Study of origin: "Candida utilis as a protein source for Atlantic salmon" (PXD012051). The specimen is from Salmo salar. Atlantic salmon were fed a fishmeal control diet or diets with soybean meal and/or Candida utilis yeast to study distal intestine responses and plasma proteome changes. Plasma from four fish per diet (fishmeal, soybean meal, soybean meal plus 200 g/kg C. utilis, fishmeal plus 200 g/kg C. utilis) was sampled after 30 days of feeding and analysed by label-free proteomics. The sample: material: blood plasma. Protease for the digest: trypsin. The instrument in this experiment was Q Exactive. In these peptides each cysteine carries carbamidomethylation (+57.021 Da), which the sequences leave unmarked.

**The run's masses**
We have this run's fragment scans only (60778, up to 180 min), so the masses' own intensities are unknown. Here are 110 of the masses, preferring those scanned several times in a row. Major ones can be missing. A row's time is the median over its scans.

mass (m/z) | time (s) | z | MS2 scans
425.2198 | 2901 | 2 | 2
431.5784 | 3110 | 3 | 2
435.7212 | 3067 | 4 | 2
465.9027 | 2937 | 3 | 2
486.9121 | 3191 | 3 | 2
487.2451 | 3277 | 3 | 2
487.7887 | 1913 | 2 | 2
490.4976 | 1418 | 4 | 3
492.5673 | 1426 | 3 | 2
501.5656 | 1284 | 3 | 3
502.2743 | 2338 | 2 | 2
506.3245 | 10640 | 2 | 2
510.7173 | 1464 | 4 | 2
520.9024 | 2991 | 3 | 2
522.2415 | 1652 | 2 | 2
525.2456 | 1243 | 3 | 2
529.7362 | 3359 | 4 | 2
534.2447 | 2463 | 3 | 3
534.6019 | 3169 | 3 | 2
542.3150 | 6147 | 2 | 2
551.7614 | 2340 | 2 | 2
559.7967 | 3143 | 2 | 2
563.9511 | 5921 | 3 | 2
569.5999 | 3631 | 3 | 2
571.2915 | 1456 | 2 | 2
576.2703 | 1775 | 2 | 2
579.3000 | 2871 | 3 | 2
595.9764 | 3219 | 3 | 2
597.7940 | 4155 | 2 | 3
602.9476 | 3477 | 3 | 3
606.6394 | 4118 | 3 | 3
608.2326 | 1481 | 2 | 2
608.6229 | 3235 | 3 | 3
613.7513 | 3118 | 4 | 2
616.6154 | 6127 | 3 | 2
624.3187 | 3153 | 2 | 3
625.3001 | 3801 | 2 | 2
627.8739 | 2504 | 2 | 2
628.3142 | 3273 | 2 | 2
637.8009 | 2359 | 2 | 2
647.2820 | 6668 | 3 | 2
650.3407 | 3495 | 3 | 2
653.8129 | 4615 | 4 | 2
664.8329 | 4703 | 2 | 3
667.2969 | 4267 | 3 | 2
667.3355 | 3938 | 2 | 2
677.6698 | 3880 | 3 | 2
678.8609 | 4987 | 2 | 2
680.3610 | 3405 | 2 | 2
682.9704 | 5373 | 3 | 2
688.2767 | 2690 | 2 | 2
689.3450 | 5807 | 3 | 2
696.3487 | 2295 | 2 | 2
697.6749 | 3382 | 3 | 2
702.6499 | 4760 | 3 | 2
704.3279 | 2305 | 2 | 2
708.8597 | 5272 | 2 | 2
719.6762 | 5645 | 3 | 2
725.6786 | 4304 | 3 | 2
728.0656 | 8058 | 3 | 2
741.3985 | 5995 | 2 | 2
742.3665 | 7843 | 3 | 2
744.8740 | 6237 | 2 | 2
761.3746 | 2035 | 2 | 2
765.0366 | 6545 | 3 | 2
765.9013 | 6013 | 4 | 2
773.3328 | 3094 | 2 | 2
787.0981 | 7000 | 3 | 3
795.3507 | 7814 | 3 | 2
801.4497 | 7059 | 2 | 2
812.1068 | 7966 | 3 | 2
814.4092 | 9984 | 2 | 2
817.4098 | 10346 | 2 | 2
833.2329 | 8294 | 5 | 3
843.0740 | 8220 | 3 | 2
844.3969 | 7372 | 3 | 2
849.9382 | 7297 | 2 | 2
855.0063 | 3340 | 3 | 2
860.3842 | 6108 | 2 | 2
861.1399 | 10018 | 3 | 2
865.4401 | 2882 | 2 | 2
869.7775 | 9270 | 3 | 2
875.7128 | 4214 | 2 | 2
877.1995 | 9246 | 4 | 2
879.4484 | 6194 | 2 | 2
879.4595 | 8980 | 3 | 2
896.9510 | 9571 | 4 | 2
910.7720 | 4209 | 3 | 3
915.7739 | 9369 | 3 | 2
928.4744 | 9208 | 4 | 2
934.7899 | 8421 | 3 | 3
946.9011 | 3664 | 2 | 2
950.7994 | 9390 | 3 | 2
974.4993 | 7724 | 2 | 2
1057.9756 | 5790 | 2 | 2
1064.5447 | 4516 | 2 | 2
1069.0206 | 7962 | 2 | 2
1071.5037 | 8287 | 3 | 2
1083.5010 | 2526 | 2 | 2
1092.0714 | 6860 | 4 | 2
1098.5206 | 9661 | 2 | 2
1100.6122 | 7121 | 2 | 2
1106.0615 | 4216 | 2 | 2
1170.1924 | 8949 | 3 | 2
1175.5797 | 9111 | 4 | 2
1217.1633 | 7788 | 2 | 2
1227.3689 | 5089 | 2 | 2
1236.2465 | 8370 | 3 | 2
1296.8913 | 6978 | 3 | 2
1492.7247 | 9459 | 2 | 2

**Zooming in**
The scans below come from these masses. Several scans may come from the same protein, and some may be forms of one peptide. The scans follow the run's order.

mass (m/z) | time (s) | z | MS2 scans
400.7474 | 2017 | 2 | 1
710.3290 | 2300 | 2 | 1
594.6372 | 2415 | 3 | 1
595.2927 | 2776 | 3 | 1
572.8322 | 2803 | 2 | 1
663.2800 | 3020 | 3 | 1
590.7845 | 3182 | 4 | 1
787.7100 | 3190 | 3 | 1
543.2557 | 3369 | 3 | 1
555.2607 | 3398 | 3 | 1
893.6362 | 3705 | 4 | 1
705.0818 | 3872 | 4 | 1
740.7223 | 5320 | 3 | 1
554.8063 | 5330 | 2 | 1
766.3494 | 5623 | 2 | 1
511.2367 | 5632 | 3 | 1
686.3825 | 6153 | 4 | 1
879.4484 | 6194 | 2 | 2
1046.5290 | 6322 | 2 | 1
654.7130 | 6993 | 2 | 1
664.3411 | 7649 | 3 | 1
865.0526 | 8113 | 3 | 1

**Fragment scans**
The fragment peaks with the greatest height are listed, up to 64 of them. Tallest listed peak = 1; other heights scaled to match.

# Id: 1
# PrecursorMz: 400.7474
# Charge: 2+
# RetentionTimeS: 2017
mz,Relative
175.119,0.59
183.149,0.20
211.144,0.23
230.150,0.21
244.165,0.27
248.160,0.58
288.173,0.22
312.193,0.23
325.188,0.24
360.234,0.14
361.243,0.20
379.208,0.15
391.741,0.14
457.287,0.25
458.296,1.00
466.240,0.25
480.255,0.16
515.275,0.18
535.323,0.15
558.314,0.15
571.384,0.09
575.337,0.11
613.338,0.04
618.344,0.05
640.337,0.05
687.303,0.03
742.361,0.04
Interpreted peaks:
183.149	internal IP-CO
211.144	internal IP
230.150	y2-H2O
248.160	y2
312.193	internal TIP
325.188	b3-H2O
361.243	y3
391.741	precursor-H2O++
458.296	y4
535.323	b5-H2O
571.384	y5
Best match: QTIPLTK (0.98)

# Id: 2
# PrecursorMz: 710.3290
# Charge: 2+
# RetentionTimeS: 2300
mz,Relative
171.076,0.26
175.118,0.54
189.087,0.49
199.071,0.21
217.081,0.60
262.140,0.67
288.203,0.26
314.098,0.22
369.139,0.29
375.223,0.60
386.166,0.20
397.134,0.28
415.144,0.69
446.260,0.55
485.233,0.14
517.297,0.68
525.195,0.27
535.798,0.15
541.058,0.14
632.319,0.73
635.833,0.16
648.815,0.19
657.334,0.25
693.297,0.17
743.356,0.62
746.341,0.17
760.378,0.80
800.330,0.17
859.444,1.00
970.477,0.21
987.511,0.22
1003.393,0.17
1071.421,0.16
Interpreted peaks:
189.087	a2
199.071	b2-H2O
217.081	b2
262.140	y2
314.098	b3-H2O
375.223	y3
386.166	internal QDAA
415.144	b4-H2O
446.260	y4
517.297	y5
632.319	y6
743.356	y7-NH3
760.378	y7
859.444	y8
970.477	y9-NH3
987.511	y9
Best match: ESDTQVQDAALDK (0.90)

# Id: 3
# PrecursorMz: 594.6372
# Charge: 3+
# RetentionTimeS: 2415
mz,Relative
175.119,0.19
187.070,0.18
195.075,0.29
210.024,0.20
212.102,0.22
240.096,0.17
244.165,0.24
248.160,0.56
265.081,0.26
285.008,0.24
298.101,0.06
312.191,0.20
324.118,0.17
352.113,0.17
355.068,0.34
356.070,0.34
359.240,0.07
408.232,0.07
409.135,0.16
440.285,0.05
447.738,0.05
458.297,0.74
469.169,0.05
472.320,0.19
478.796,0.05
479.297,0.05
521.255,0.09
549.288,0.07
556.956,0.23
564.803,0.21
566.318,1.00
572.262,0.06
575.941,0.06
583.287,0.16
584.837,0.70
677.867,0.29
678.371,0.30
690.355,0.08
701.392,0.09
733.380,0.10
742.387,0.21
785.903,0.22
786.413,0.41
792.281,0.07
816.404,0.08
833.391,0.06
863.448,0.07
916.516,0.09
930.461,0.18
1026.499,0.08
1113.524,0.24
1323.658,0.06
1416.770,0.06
Interpreted peaks:
195.075	b2-NH3
212.102	b2
248.160	y2
312.191	internal TIP
440.285	y4-H2O
458.297	y4
478.796	y8++
479.297	y8++ isotope
584.837	y10++
677.867	y12++
678.371	y12++ isotope
733.380	y13-H2O++
742.387	y13++
785.903	y14++
Best match: NPSEGEPDRQTIPLTK (0.90)

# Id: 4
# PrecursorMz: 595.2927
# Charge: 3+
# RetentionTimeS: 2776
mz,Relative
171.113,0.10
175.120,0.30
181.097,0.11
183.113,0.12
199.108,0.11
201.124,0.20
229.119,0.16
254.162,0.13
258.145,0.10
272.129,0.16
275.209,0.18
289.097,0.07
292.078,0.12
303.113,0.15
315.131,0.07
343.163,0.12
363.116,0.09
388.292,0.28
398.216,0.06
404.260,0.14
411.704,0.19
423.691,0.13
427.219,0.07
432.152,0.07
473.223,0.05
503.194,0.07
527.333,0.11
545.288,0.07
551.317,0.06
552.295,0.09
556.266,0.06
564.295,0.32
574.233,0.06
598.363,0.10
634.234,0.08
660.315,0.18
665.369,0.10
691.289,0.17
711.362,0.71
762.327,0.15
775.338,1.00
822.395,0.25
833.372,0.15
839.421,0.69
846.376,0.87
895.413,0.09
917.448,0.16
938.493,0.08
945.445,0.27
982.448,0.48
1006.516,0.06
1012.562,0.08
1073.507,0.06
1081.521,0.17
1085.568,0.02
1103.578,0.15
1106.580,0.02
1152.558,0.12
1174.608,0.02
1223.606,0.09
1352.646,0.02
Interpreted peaks:
171.113	internal AV
175.120	y1
254.162	b2
398.216	b4
404.260	y3
411.704	y6-NH3++
423.691	b8++
473.223	b9++
545.288	b5
564.295	y4
660.315	b6
711.362	y5
775.338	b7
822.395	y6-NH3
839.421	y6
846.376	b8
917.448	a9
938.493	y7
945.445	b9
1073.507	b10
Best match: RPGSFDDAVQFCTKR (0.99)

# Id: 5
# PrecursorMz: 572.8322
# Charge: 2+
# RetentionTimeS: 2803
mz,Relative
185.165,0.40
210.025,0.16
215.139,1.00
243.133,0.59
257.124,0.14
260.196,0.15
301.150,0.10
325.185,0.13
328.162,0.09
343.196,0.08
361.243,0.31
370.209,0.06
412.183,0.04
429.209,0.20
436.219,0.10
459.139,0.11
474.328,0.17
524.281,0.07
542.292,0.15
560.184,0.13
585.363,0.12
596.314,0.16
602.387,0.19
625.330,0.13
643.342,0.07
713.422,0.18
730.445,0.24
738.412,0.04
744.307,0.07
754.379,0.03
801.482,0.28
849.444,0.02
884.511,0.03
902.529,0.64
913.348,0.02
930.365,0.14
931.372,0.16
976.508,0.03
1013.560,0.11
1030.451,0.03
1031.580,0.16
Interpreted peaks:
215.139	a2
243.133	b2
257.124	internal QQ
260.196	y2
301.150	internal TAQ
325.185	internal QIT-H2O
328.162	internal AQQ
343.196	internal QIT
361.243	y3
370.209	internal QQI
429.209	internal TAQQ
474.328	y4
585.363	y5-NH3
602.387	y5
713.422	y6-NH3
730.445	y6
801.482	y7
884.511	y8-H2O
902.529	y8
1013.560	y9-H2O
1031.580	y9
Best match: IETAQQITIK (0.99)

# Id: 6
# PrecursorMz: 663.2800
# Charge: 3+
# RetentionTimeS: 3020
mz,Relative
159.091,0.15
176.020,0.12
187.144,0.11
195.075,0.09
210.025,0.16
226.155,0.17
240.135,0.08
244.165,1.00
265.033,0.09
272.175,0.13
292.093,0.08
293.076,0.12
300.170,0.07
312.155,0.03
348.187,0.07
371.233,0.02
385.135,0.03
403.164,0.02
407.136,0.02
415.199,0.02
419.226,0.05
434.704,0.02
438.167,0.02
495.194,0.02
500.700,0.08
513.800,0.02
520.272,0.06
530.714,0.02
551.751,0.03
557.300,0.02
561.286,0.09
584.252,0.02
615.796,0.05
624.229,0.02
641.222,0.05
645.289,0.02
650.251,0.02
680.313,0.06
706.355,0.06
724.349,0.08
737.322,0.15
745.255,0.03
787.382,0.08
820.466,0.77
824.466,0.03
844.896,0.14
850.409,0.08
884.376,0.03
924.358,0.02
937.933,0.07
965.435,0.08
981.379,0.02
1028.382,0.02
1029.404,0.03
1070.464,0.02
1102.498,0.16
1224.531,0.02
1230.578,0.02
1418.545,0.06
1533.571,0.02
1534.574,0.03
Interpreted peaks:
159.091	W immonium
195.075	b2-NH3
226.155	y2-H2O
244.165	y2
385.135	internal PDGD
561.286	y5
584.252	y9++
624.229	b11-NH3++
650.251	internal PDGDQH
724.349	y6
884.376	y7
1070.464	y8
1224.531	y10
Best match: NPDGDQHGPWCYTTDPK (0.90)

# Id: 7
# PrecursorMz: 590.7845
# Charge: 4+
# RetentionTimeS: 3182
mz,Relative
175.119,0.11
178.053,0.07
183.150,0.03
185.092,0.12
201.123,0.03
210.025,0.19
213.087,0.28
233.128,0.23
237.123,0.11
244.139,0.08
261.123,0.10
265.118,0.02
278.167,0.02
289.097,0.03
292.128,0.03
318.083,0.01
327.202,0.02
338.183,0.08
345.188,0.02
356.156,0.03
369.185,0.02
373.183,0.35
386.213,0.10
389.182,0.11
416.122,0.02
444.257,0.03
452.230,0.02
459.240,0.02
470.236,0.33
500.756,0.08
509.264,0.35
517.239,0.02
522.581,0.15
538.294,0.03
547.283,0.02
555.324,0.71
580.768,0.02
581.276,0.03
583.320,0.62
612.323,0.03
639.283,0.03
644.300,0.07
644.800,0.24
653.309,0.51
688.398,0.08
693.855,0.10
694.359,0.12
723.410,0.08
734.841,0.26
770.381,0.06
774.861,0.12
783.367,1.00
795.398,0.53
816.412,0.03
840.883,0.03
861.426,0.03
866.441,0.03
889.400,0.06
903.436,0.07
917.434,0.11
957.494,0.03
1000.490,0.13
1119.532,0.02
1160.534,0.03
Interpreted peaks:
175.119	y1
185.092	internal PS
213.087	internal PD
233.128	internal PY-CO
244.139	b2
261.123	internal PY
289.097	internal QC
292.128	internal YQ
345.188	a3
356.156	b3-NH3
369.185	y3-NH3
373.183	b3
386.213	y3
389.182	internal PYQ
470.236	b4
500.756	y9-NH3++
509.264	y9++
522.581	y13+++
555.324	a5
580.768	y10-NH3++
583.320	b5
612.323	y5-NH3
644.300	y11-H2O++
644.800	y11-NH3++
653.309	y11++
734.841	y12++
783.367	y13++
795.398	b7
816.412	y7-NH3
840.883	y14++
889.400	y15++
903.436	y8-NH3
1000.490	y9-NH3
1160.534	y10-NH3
Best match: RSEPIPDPYQCPSGFSRPNR (0.99)

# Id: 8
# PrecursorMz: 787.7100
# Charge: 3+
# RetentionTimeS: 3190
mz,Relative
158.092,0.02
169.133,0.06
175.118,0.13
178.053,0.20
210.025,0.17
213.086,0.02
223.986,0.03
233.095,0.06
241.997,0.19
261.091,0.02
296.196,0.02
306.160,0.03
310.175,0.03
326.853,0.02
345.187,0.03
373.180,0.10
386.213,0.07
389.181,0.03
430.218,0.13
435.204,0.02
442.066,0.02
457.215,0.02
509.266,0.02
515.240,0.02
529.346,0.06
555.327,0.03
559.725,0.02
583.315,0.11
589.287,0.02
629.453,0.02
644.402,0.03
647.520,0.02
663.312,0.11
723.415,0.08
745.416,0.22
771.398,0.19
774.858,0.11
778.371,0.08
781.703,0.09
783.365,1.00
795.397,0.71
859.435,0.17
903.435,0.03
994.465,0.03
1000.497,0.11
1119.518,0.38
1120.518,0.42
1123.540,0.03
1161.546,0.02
Interpreted peaks:
158.092	y1-NH3
175.118	y1
213.086	internal PD
345.187	a3
373.180	b3
386.213	y3
389.181	internal PYQ
509.266	y9++
583.315	b5
589.287	y10++
663.312	y17+++
774.858	y13-NH3++
778.371	b7-NH3
781.703	precursor-NH3+++
783.365	y13++
795.397	b7
903.435	y8-NH3
994.465	y17++
1000.497	y9-NH3
Best match: RSEPIPDPYQCPSGFSRPNR at M+1 (0.90)

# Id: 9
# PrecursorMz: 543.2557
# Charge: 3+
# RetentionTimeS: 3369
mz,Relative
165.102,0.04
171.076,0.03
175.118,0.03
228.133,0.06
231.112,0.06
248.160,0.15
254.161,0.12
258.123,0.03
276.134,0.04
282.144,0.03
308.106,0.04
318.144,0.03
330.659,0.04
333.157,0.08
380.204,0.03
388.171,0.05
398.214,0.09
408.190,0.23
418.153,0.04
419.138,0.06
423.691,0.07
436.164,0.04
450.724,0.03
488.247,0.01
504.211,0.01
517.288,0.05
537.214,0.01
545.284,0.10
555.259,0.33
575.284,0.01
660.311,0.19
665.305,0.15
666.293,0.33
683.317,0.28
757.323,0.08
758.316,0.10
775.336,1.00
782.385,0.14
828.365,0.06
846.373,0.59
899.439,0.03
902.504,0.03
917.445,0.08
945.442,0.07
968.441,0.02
Compared with scan 4, the neutral mass is about 156.11 Da lighter. The peaks in common include that scan's b2, b4, b5, b6, b7, b8, b8++ and b9. Moved by the same mass: that scan's y4 to 408.190 (y3 here), y5 to 555.259 (y4 here), y6 to 683.317 (y5 here), y7 to 782.385 (y6 here).
Interpreted peaks:
228.133	internal VQ
248.160	y2
254.161	b2
276.134	internal QF
308.106	internal FC
330.659	b6++
333.157	y5-H2O++
380.204	b4-H2O
388.171	b7++
398.214	b4
408.190	y3
423.691	b8++
436.164	internal QFC
504.211	internal PGSFD
517.288	a5
537.214	internal QFCT
545.284	b5
555.259	y4
660.311	b6
665.305	y5-H2O
666.293	y5-NH3
683.317	y5
757.323	b7-H2O
758.316	b7-NH3
775.336	b7
782.385	y6
828.365	b8-H2O
846.373	b8
917.445	a9
945.442	b9
968.441	y8
Best match: RPGSFDDAVQFCTK (0.99)

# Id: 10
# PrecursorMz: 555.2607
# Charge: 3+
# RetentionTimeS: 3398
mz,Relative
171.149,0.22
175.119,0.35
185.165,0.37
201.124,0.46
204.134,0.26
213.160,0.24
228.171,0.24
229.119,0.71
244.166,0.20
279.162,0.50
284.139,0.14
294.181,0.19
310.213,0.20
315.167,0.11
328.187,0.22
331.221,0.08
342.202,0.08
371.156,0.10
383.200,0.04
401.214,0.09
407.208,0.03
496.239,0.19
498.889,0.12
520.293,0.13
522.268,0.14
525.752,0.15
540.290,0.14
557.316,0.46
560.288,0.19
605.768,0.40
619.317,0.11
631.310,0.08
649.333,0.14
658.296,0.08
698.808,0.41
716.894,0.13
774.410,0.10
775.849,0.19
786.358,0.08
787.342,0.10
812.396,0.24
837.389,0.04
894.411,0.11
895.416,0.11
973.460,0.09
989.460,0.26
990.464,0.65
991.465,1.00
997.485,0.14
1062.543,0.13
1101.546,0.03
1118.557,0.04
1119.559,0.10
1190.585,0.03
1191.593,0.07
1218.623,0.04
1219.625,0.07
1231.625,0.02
Interpreted peaks:
175.119	y1
279.162	y4++
331.221	y2
525.752	y8++
540.290	y4-NH3
557.316	y4
605.768	y9++
698.808	y10++
775.849	y12++
Best match: IGPWCYTNDPERR (0.99)

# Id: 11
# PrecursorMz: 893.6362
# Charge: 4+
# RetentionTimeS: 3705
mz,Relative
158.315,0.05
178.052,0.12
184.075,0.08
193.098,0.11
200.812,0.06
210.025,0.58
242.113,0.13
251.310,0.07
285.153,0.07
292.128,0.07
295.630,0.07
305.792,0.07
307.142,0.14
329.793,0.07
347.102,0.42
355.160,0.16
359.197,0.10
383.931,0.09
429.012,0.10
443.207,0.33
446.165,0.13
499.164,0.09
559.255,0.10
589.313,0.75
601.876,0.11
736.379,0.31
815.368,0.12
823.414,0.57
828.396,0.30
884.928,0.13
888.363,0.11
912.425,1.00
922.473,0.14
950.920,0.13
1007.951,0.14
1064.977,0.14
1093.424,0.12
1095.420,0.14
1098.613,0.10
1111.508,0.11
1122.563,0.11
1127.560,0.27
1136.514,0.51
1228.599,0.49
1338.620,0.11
Interpreted peaks:
242.113	b3-H2O
359.197	b4
443.207	internal PCGK
589.313	y5
736.379	y6
823.414	y7
828.396	y15++
922.473	y8
1007.951	y18++
1122.563	y10
1338.620	y24++
Best match: TTGVQCSCAEGYQLDEDGKTCSEAVSFPCGKK at M+2 (0.65); TTGVQ[+0.9840]CSCAEGYQLDEDGKTCSEAVSFPCGKK at M+1 (0.15); TTGVQCSCAEGYQ[+0.9840]LDEDGKTCSEAVSFPCGKK at M+1 (0.10)
The 1 Da shift has two readings: isotope or deamidation.

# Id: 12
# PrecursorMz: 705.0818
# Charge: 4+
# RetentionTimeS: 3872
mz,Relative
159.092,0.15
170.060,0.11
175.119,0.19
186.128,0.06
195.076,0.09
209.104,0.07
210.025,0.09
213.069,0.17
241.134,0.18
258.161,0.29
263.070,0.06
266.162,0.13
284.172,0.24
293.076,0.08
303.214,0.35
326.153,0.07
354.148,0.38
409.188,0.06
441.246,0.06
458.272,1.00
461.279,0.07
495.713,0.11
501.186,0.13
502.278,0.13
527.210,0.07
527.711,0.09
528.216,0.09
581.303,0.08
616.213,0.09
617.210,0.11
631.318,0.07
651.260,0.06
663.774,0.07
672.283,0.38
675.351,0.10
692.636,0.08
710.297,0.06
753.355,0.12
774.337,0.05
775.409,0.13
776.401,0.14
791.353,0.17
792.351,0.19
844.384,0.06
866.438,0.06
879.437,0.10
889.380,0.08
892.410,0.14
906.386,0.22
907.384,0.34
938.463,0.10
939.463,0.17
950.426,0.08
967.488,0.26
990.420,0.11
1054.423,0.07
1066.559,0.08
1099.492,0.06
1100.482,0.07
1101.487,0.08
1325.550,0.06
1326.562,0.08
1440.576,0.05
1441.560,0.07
Interpreted peaks:
159.092	W immonium
175.119	y1
258.161	a2
303.214	y2
581.303	y4
753.355	y6
866.438	y7
967.488	y8
1066.559	y9
1101.487	y18++
Best match: WVVSAAHCMQETPDHVTIGDYDKR at M+2 (0.90)

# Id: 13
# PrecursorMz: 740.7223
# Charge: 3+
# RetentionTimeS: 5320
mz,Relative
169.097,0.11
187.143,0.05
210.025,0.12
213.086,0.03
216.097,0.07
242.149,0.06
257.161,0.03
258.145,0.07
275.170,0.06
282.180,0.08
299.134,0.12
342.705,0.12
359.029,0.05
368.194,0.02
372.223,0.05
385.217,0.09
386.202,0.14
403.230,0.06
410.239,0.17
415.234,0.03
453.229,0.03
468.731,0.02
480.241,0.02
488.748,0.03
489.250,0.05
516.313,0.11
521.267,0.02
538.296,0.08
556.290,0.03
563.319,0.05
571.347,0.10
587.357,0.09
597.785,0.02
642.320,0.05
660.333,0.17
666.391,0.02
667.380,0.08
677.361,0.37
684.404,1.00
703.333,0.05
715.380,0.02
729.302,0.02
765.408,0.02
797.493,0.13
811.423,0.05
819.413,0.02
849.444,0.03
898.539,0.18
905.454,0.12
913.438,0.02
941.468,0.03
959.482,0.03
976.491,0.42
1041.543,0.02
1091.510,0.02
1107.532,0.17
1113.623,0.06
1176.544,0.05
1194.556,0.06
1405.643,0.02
Interpreted peaks:
169.097	b2-NH3
216.097	internal SQ
242.149	internal LQ
257.161	y2-H2O
258.145	y2-NH3
275.170	y2
282.180	internal LPA
342.705	y6++
385.217	y3-H2O
386.202	y3-NH3
403.230	y3
410.239	internal PALQ
453.229	b8++
480.241	b9-NH3++
488.748	b9++
516.313	y4
538.296	internal PALQQ
563.319	b5
587.357	y5
597.785	b11++
660.333	b6-NH3
667.380	y6-NH3
677.361	b6
684.404	y6
703.333	b13-H2O++
797.493	y7
898.539	y8
905.454	b8
976.491	b9
1107.532	b10
1113.623	y10
1176.544	b11-H2O
1194.556	b11
1405.643	b13-H2O
Best match: KGTYLNPMAMSQTLPALQQK (0.99)

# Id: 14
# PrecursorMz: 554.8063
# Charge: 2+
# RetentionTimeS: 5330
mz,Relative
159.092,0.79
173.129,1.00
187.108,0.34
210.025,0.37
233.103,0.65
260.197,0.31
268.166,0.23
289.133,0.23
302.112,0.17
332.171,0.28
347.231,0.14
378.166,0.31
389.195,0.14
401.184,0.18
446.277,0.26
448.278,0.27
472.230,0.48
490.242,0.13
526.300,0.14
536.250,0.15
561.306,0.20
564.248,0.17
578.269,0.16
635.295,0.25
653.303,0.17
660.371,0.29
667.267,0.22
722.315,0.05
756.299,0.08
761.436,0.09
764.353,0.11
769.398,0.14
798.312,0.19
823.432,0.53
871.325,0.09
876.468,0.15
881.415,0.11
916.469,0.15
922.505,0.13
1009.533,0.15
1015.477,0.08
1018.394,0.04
Interpreted peaks:
159.092	W immonium
187.108	b2
260.197	y2
268.166	b3-H2O
378.166	internal YVD
401.184	internal VDW
446.277	y3
561.306	y4
564.248	internal YVDW
660.371	y5
823.432	y6
922.505	y7
1009.533	y8
Best match: VSVYVDWIK (0.99)

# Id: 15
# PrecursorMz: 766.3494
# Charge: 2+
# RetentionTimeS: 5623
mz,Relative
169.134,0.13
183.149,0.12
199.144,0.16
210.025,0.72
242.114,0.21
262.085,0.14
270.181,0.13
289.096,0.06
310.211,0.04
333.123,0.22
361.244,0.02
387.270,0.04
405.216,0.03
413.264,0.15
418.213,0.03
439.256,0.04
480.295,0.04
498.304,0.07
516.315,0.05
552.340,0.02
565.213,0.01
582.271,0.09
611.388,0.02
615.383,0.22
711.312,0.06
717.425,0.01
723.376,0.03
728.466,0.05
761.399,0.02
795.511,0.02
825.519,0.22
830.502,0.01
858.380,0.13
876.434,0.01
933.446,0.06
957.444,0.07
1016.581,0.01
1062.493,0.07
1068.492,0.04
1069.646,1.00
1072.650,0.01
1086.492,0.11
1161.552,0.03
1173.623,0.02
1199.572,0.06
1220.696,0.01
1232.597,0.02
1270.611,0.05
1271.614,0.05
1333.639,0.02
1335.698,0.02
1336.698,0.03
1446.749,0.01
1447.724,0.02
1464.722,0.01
Interpreted peaks:
262.085	b2
333.123	b3
405.216	y3-NH3
582.271	y4
711.312	y5
858.380	y6
957.444	y7
1086.492	y8
1199.572	y9
1270.611	y10
1271.614	y10 isotope
Best match: TCAIEVFECQFK (0.99)

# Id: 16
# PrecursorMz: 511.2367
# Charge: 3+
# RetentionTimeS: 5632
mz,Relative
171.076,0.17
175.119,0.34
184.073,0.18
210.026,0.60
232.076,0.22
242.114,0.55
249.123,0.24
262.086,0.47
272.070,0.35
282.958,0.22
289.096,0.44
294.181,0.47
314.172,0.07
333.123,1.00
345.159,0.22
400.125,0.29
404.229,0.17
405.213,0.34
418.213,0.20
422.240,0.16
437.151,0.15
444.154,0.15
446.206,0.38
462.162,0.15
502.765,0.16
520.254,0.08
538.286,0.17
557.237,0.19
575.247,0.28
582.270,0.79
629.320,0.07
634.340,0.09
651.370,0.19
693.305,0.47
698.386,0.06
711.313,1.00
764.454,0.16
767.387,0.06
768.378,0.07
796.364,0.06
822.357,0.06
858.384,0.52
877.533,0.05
The same neutral mass as scan 15, at another charge and at about the same time. Recurring here: scan 15's b2, b3, y4, y5 and y6.
Interpreted peaks:
232.076	internal CA
262.086	b2
289.096	internal CQ
294.181	y2
314.172	internal AIE
333.123	b3
345.159	internal CAI
404.229	y3-H2O
405.213	y3-NH3
418.213	a4
422.240	y3
437.151	internal FEC
446.206	b4
557.237	b5-H2O
575.247	b5
582.270	y4
693.305	y5-H2O
711.313	y5
858.384	y6
Best match: TCAIEVFECQFK (0.99)

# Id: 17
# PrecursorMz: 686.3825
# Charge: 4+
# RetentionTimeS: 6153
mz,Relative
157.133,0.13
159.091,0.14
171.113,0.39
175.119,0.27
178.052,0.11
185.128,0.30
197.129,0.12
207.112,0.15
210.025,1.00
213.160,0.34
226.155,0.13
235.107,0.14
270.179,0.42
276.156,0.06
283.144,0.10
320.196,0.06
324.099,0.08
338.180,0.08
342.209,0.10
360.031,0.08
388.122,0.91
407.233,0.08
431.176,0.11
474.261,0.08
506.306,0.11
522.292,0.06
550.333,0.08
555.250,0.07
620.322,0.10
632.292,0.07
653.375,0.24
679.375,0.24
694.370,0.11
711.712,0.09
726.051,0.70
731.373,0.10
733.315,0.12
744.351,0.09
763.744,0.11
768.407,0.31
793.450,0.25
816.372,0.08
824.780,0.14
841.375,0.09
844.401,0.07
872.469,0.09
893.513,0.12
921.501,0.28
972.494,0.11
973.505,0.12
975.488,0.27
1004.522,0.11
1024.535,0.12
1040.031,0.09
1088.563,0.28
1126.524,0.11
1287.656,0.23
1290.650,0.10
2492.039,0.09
Interpreted peaks:
171.113	b2
270.179	b3
694.370	y6
793.450	y7
824.780	y22+++
921.501	y8
975.488	y17++
Best match: GLVLALPKNEEENTALKQVFEGTLK at M+1 (0.75); GLVLALPKN[+0.9840]EEENTALKQVFEGTLK (0.05); GLVLALPKNEEEN[+0.9840]TALKQVFEGTLK (0.05)
The 1 Da shift has two readings: isotope or deamidation.

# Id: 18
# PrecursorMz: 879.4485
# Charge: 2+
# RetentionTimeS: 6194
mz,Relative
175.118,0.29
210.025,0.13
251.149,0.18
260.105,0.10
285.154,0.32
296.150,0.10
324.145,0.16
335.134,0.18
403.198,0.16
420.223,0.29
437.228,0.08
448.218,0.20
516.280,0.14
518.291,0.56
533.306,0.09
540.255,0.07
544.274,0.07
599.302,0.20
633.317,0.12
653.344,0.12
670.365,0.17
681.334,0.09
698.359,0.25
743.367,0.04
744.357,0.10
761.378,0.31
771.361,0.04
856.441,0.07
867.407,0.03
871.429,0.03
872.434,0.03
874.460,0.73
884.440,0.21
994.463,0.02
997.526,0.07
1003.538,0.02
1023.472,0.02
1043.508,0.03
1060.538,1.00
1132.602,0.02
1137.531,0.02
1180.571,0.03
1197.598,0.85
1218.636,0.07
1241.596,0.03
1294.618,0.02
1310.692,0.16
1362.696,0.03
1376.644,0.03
Interpreted peaks:
175.118	y1
251.149	internal LH
285.154	b3
296.150	internal HW-CO
324.145	internal HW
335.134	internal GNY
420.223	a4
437.228	internal LHW
448.218	b4
518.291	y4
544.274	b5-NH3
599.302	y9++
633.317	y5
670.365	a6
681.334	b6-NH3
698.359	b6
743.367	y6-H2O
761.378	y6
856.441	y7-H2O
867.407	b7-NH3
874.460	y7
884.440	b7
997.526	b8
1043.508	y8-NH3
1060.538	y8
1180.571	y9-NH3
1197.598	y9
1310.692	y10
Best match: LGNYLHWIQDTIER (0.99)

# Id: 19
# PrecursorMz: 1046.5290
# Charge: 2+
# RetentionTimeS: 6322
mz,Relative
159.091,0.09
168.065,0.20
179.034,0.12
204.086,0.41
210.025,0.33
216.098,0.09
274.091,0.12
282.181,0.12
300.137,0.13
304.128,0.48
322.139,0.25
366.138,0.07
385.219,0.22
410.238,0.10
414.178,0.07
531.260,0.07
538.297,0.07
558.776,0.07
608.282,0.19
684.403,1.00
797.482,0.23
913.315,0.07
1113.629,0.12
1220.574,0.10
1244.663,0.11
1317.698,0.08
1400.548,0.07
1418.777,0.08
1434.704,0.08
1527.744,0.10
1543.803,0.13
Compared with scan 13, the neutral mass is about 128.10 Da lighter. Shared peaks include that scan's y6, y7 and y10.
Interpreted peaks:
216.098	internal SQ
282.181	internal LPA
300.137	internal PMA
304.128	b3-H2O
322.139	b3
385.219	y3-H2O
410.238	internal PALQ
414.178	internal NPMA
531.260	b5-H2O
538.297	internal PALQQ
684.403	y6
797.482	y7
1113.629	y10
1244.663	y11
1543.803	y14
Best match: GTYLNPMAMSQTLPALQQK (0.90)

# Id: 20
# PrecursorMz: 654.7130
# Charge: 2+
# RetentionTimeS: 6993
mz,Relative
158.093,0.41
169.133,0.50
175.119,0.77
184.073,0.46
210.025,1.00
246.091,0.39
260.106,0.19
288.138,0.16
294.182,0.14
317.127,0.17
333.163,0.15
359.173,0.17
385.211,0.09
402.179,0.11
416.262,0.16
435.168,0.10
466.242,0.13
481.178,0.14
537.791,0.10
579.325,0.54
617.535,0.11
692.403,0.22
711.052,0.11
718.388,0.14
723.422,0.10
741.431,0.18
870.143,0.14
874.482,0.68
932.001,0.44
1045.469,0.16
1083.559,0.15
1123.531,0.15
Interpreted peaks: nothing assigned
Best match: unknown

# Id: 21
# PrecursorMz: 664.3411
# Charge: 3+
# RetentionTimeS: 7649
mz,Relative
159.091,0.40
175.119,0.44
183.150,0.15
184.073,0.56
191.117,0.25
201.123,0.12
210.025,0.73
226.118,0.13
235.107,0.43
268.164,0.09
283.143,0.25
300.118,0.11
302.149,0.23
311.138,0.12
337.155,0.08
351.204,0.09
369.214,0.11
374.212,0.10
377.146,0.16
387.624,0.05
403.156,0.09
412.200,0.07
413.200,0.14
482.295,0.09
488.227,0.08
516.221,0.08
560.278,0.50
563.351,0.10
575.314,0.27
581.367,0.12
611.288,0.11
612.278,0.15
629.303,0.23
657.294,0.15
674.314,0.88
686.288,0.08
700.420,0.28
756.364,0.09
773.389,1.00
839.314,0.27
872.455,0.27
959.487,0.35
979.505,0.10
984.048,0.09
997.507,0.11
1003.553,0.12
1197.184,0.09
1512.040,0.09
Interpreted peaks:
159.091	W immonium
175.119	y1
201.123	internal SL
300.118	b3-H2O
302.149	internal GPF
374.212	y3
413.200	b4-H2O
488.227	internal WGPF
560.278	y5
657.294	y6-NH3
674.314	b6
756.364	y7-NH3
773.389	y7
872.455	y8
959.487	y9
Best match: ETSLWGPFLSVVNGEQAR at M+1 (0.90)

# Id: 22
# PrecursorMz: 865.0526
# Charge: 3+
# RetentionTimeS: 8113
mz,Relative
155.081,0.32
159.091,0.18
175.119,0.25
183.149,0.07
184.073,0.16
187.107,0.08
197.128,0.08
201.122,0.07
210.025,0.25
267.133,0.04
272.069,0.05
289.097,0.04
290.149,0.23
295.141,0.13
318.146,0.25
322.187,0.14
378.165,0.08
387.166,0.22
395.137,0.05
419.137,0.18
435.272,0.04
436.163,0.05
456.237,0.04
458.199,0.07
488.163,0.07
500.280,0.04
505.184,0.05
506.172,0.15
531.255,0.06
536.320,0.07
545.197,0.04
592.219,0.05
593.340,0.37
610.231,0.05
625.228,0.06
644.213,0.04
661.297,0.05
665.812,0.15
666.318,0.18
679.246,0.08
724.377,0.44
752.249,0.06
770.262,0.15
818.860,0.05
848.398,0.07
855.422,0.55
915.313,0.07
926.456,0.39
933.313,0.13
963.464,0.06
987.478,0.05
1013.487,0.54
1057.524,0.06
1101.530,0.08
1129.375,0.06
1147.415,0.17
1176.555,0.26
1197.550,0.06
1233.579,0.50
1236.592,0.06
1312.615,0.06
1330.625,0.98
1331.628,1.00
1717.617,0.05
Interpreted peaks:
155.081	internal PG
175.119	y1
272.069	b2-NH3
289.097	b2
318.146	internal PGY
322.187	y2
378.165	internal YVD
395.137	internal CFS
419.137	b3-NH3
435.272	y3
436.163	b3
505.184	b4-H2O
506.172	b4-NH3
536.320	y4
592.219	b5-H2O
593.340	y5
610.231	b5
665.812	y12++
666.318	y12++ isotope
724.377	y6
752.249	b6-H2O
770.262	b6
855.422	y7
915.313	b7-H2O
926.456	y8
933.313	b7
1013.487	y9
1147.415	b9
1176.555	y10
1233.579	y11
1312.615	y12-H2O
1330.625	y12
1331.628	y12 isotope
Best match: QCFSSCYVDLPGYSAMMGTLFR at M+3 (0.99)

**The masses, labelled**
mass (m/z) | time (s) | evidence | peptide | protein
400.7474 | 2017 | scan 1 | QTIPLTK | Hepatocyte growth factor-like protein isoform X1 (A0A1S3LE48)
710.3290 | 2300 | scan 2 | ESDTQVQDAALDK | a variant or close relative of TCO2
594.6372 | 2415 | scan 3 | NPSEGEPDRQTIPLTK | a variant or close relative of Hepatocyte growth factor-like protein isoform X1 (A0A1S3LE48)
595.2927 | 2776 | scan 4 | RPGSFDDAVQFCTKR | MBL2
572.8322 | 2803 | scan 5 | IETAQQITIK | TCO2
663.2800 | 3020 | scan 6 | NPDGDQHGPWCYTTDPK | Hepatocyte growth factor-like protein isoform X1 (A0A1S3LE48)
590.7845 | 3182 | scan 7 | RSEPIPDPYQCPSGFSRPNR | C-type lectin domain-containing protein (A0A1S3LBJ3)
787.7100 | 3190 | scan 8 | RSEPIPDPYQCPSGFSRPNR at M+1 | C-type lectin domain-containing protein (A0A1S3LBJ3)
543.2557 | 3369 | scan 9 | RPGSFDDAVQFCTK | MBL2
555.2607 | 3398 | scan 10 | IGPWCYTNDPERR | a variant or close relative of Hepatocyte growth factor-like protein isoform X1 (A0A1S3LE48)
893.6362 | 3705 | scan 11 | TTGVQCSCAEGYQLDEDGKTCSEAVSFPCGKK at M+2 (uncertain) | Coagulation factor IX-like (A0A1S3SX40)
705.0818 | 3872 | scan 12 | WVVSAAHCMQETPDHVTIGDYDKR at M+2 | Coagulation factor IX-like (A0A1S3SX40)
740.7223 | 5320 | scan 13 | KGTYLNPMAMSQTLPALQQK | TCO2
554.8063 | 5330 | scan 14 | VSVYVDWIK | Hepatocyte growth factor-like protein isoform X1 (A0A1S3LE48)
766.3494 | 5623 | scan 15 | TCAIEVFECQFK | Coagulation factor IX-like (A0A1S3SX40)
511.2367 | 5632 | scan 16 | TCAIEVFECQFK | Coagulation factor IX-like (A0A1S3SX40)
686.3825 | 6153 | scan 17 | GLVLALPKNEEENTALKQVFEGTLK at M+1 (uncertain) | MBL2
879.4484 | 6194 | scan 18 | LGNYLHWIQDTIER | Coagulation factor IX-like (A0A1S3SX40)
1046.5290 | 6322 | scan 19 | GTYLNPMAMSQTLPALQQK | TCO2
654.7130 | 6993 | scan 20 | unknown | -
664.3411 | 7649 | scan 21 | ETSLWGPFLSVVNGEQAR at M+1 | TCO2
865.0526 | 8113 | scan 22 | QCFSSCYVDLPGYSAMMGTLFR at M+3 | Hepatocyte growth factor-like protein isoform X1 (A0A1S3LE48)

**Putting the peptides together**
- Scans 1, 3, 6, 10, 14 and 22: 6 peptides of Hepatocyte growth factor-like protein isoform X1 (LOC106566001, A0A1S3LE48) or of its close relatives.
- Scans 2, 5, 13, 19 and 21: 5 peptides of Transcobalamin-2 (TCO2, C0H8M3) or of its close relatives.
- Scans 4, 9 and 17: 3 peptides of Mannose-binding protein C (MBL2, B5XEZ1). These scans cover residues 134-173 of its 240 residues.
- Scans 11, 12, 15, 16 and 18: 4 peptides of Coagulation factor IX-like (LOC106612366, A0A1S3SX40). These scans cover residues 122-133, 147-178, 278-301 and 462-475 of its 483 residues.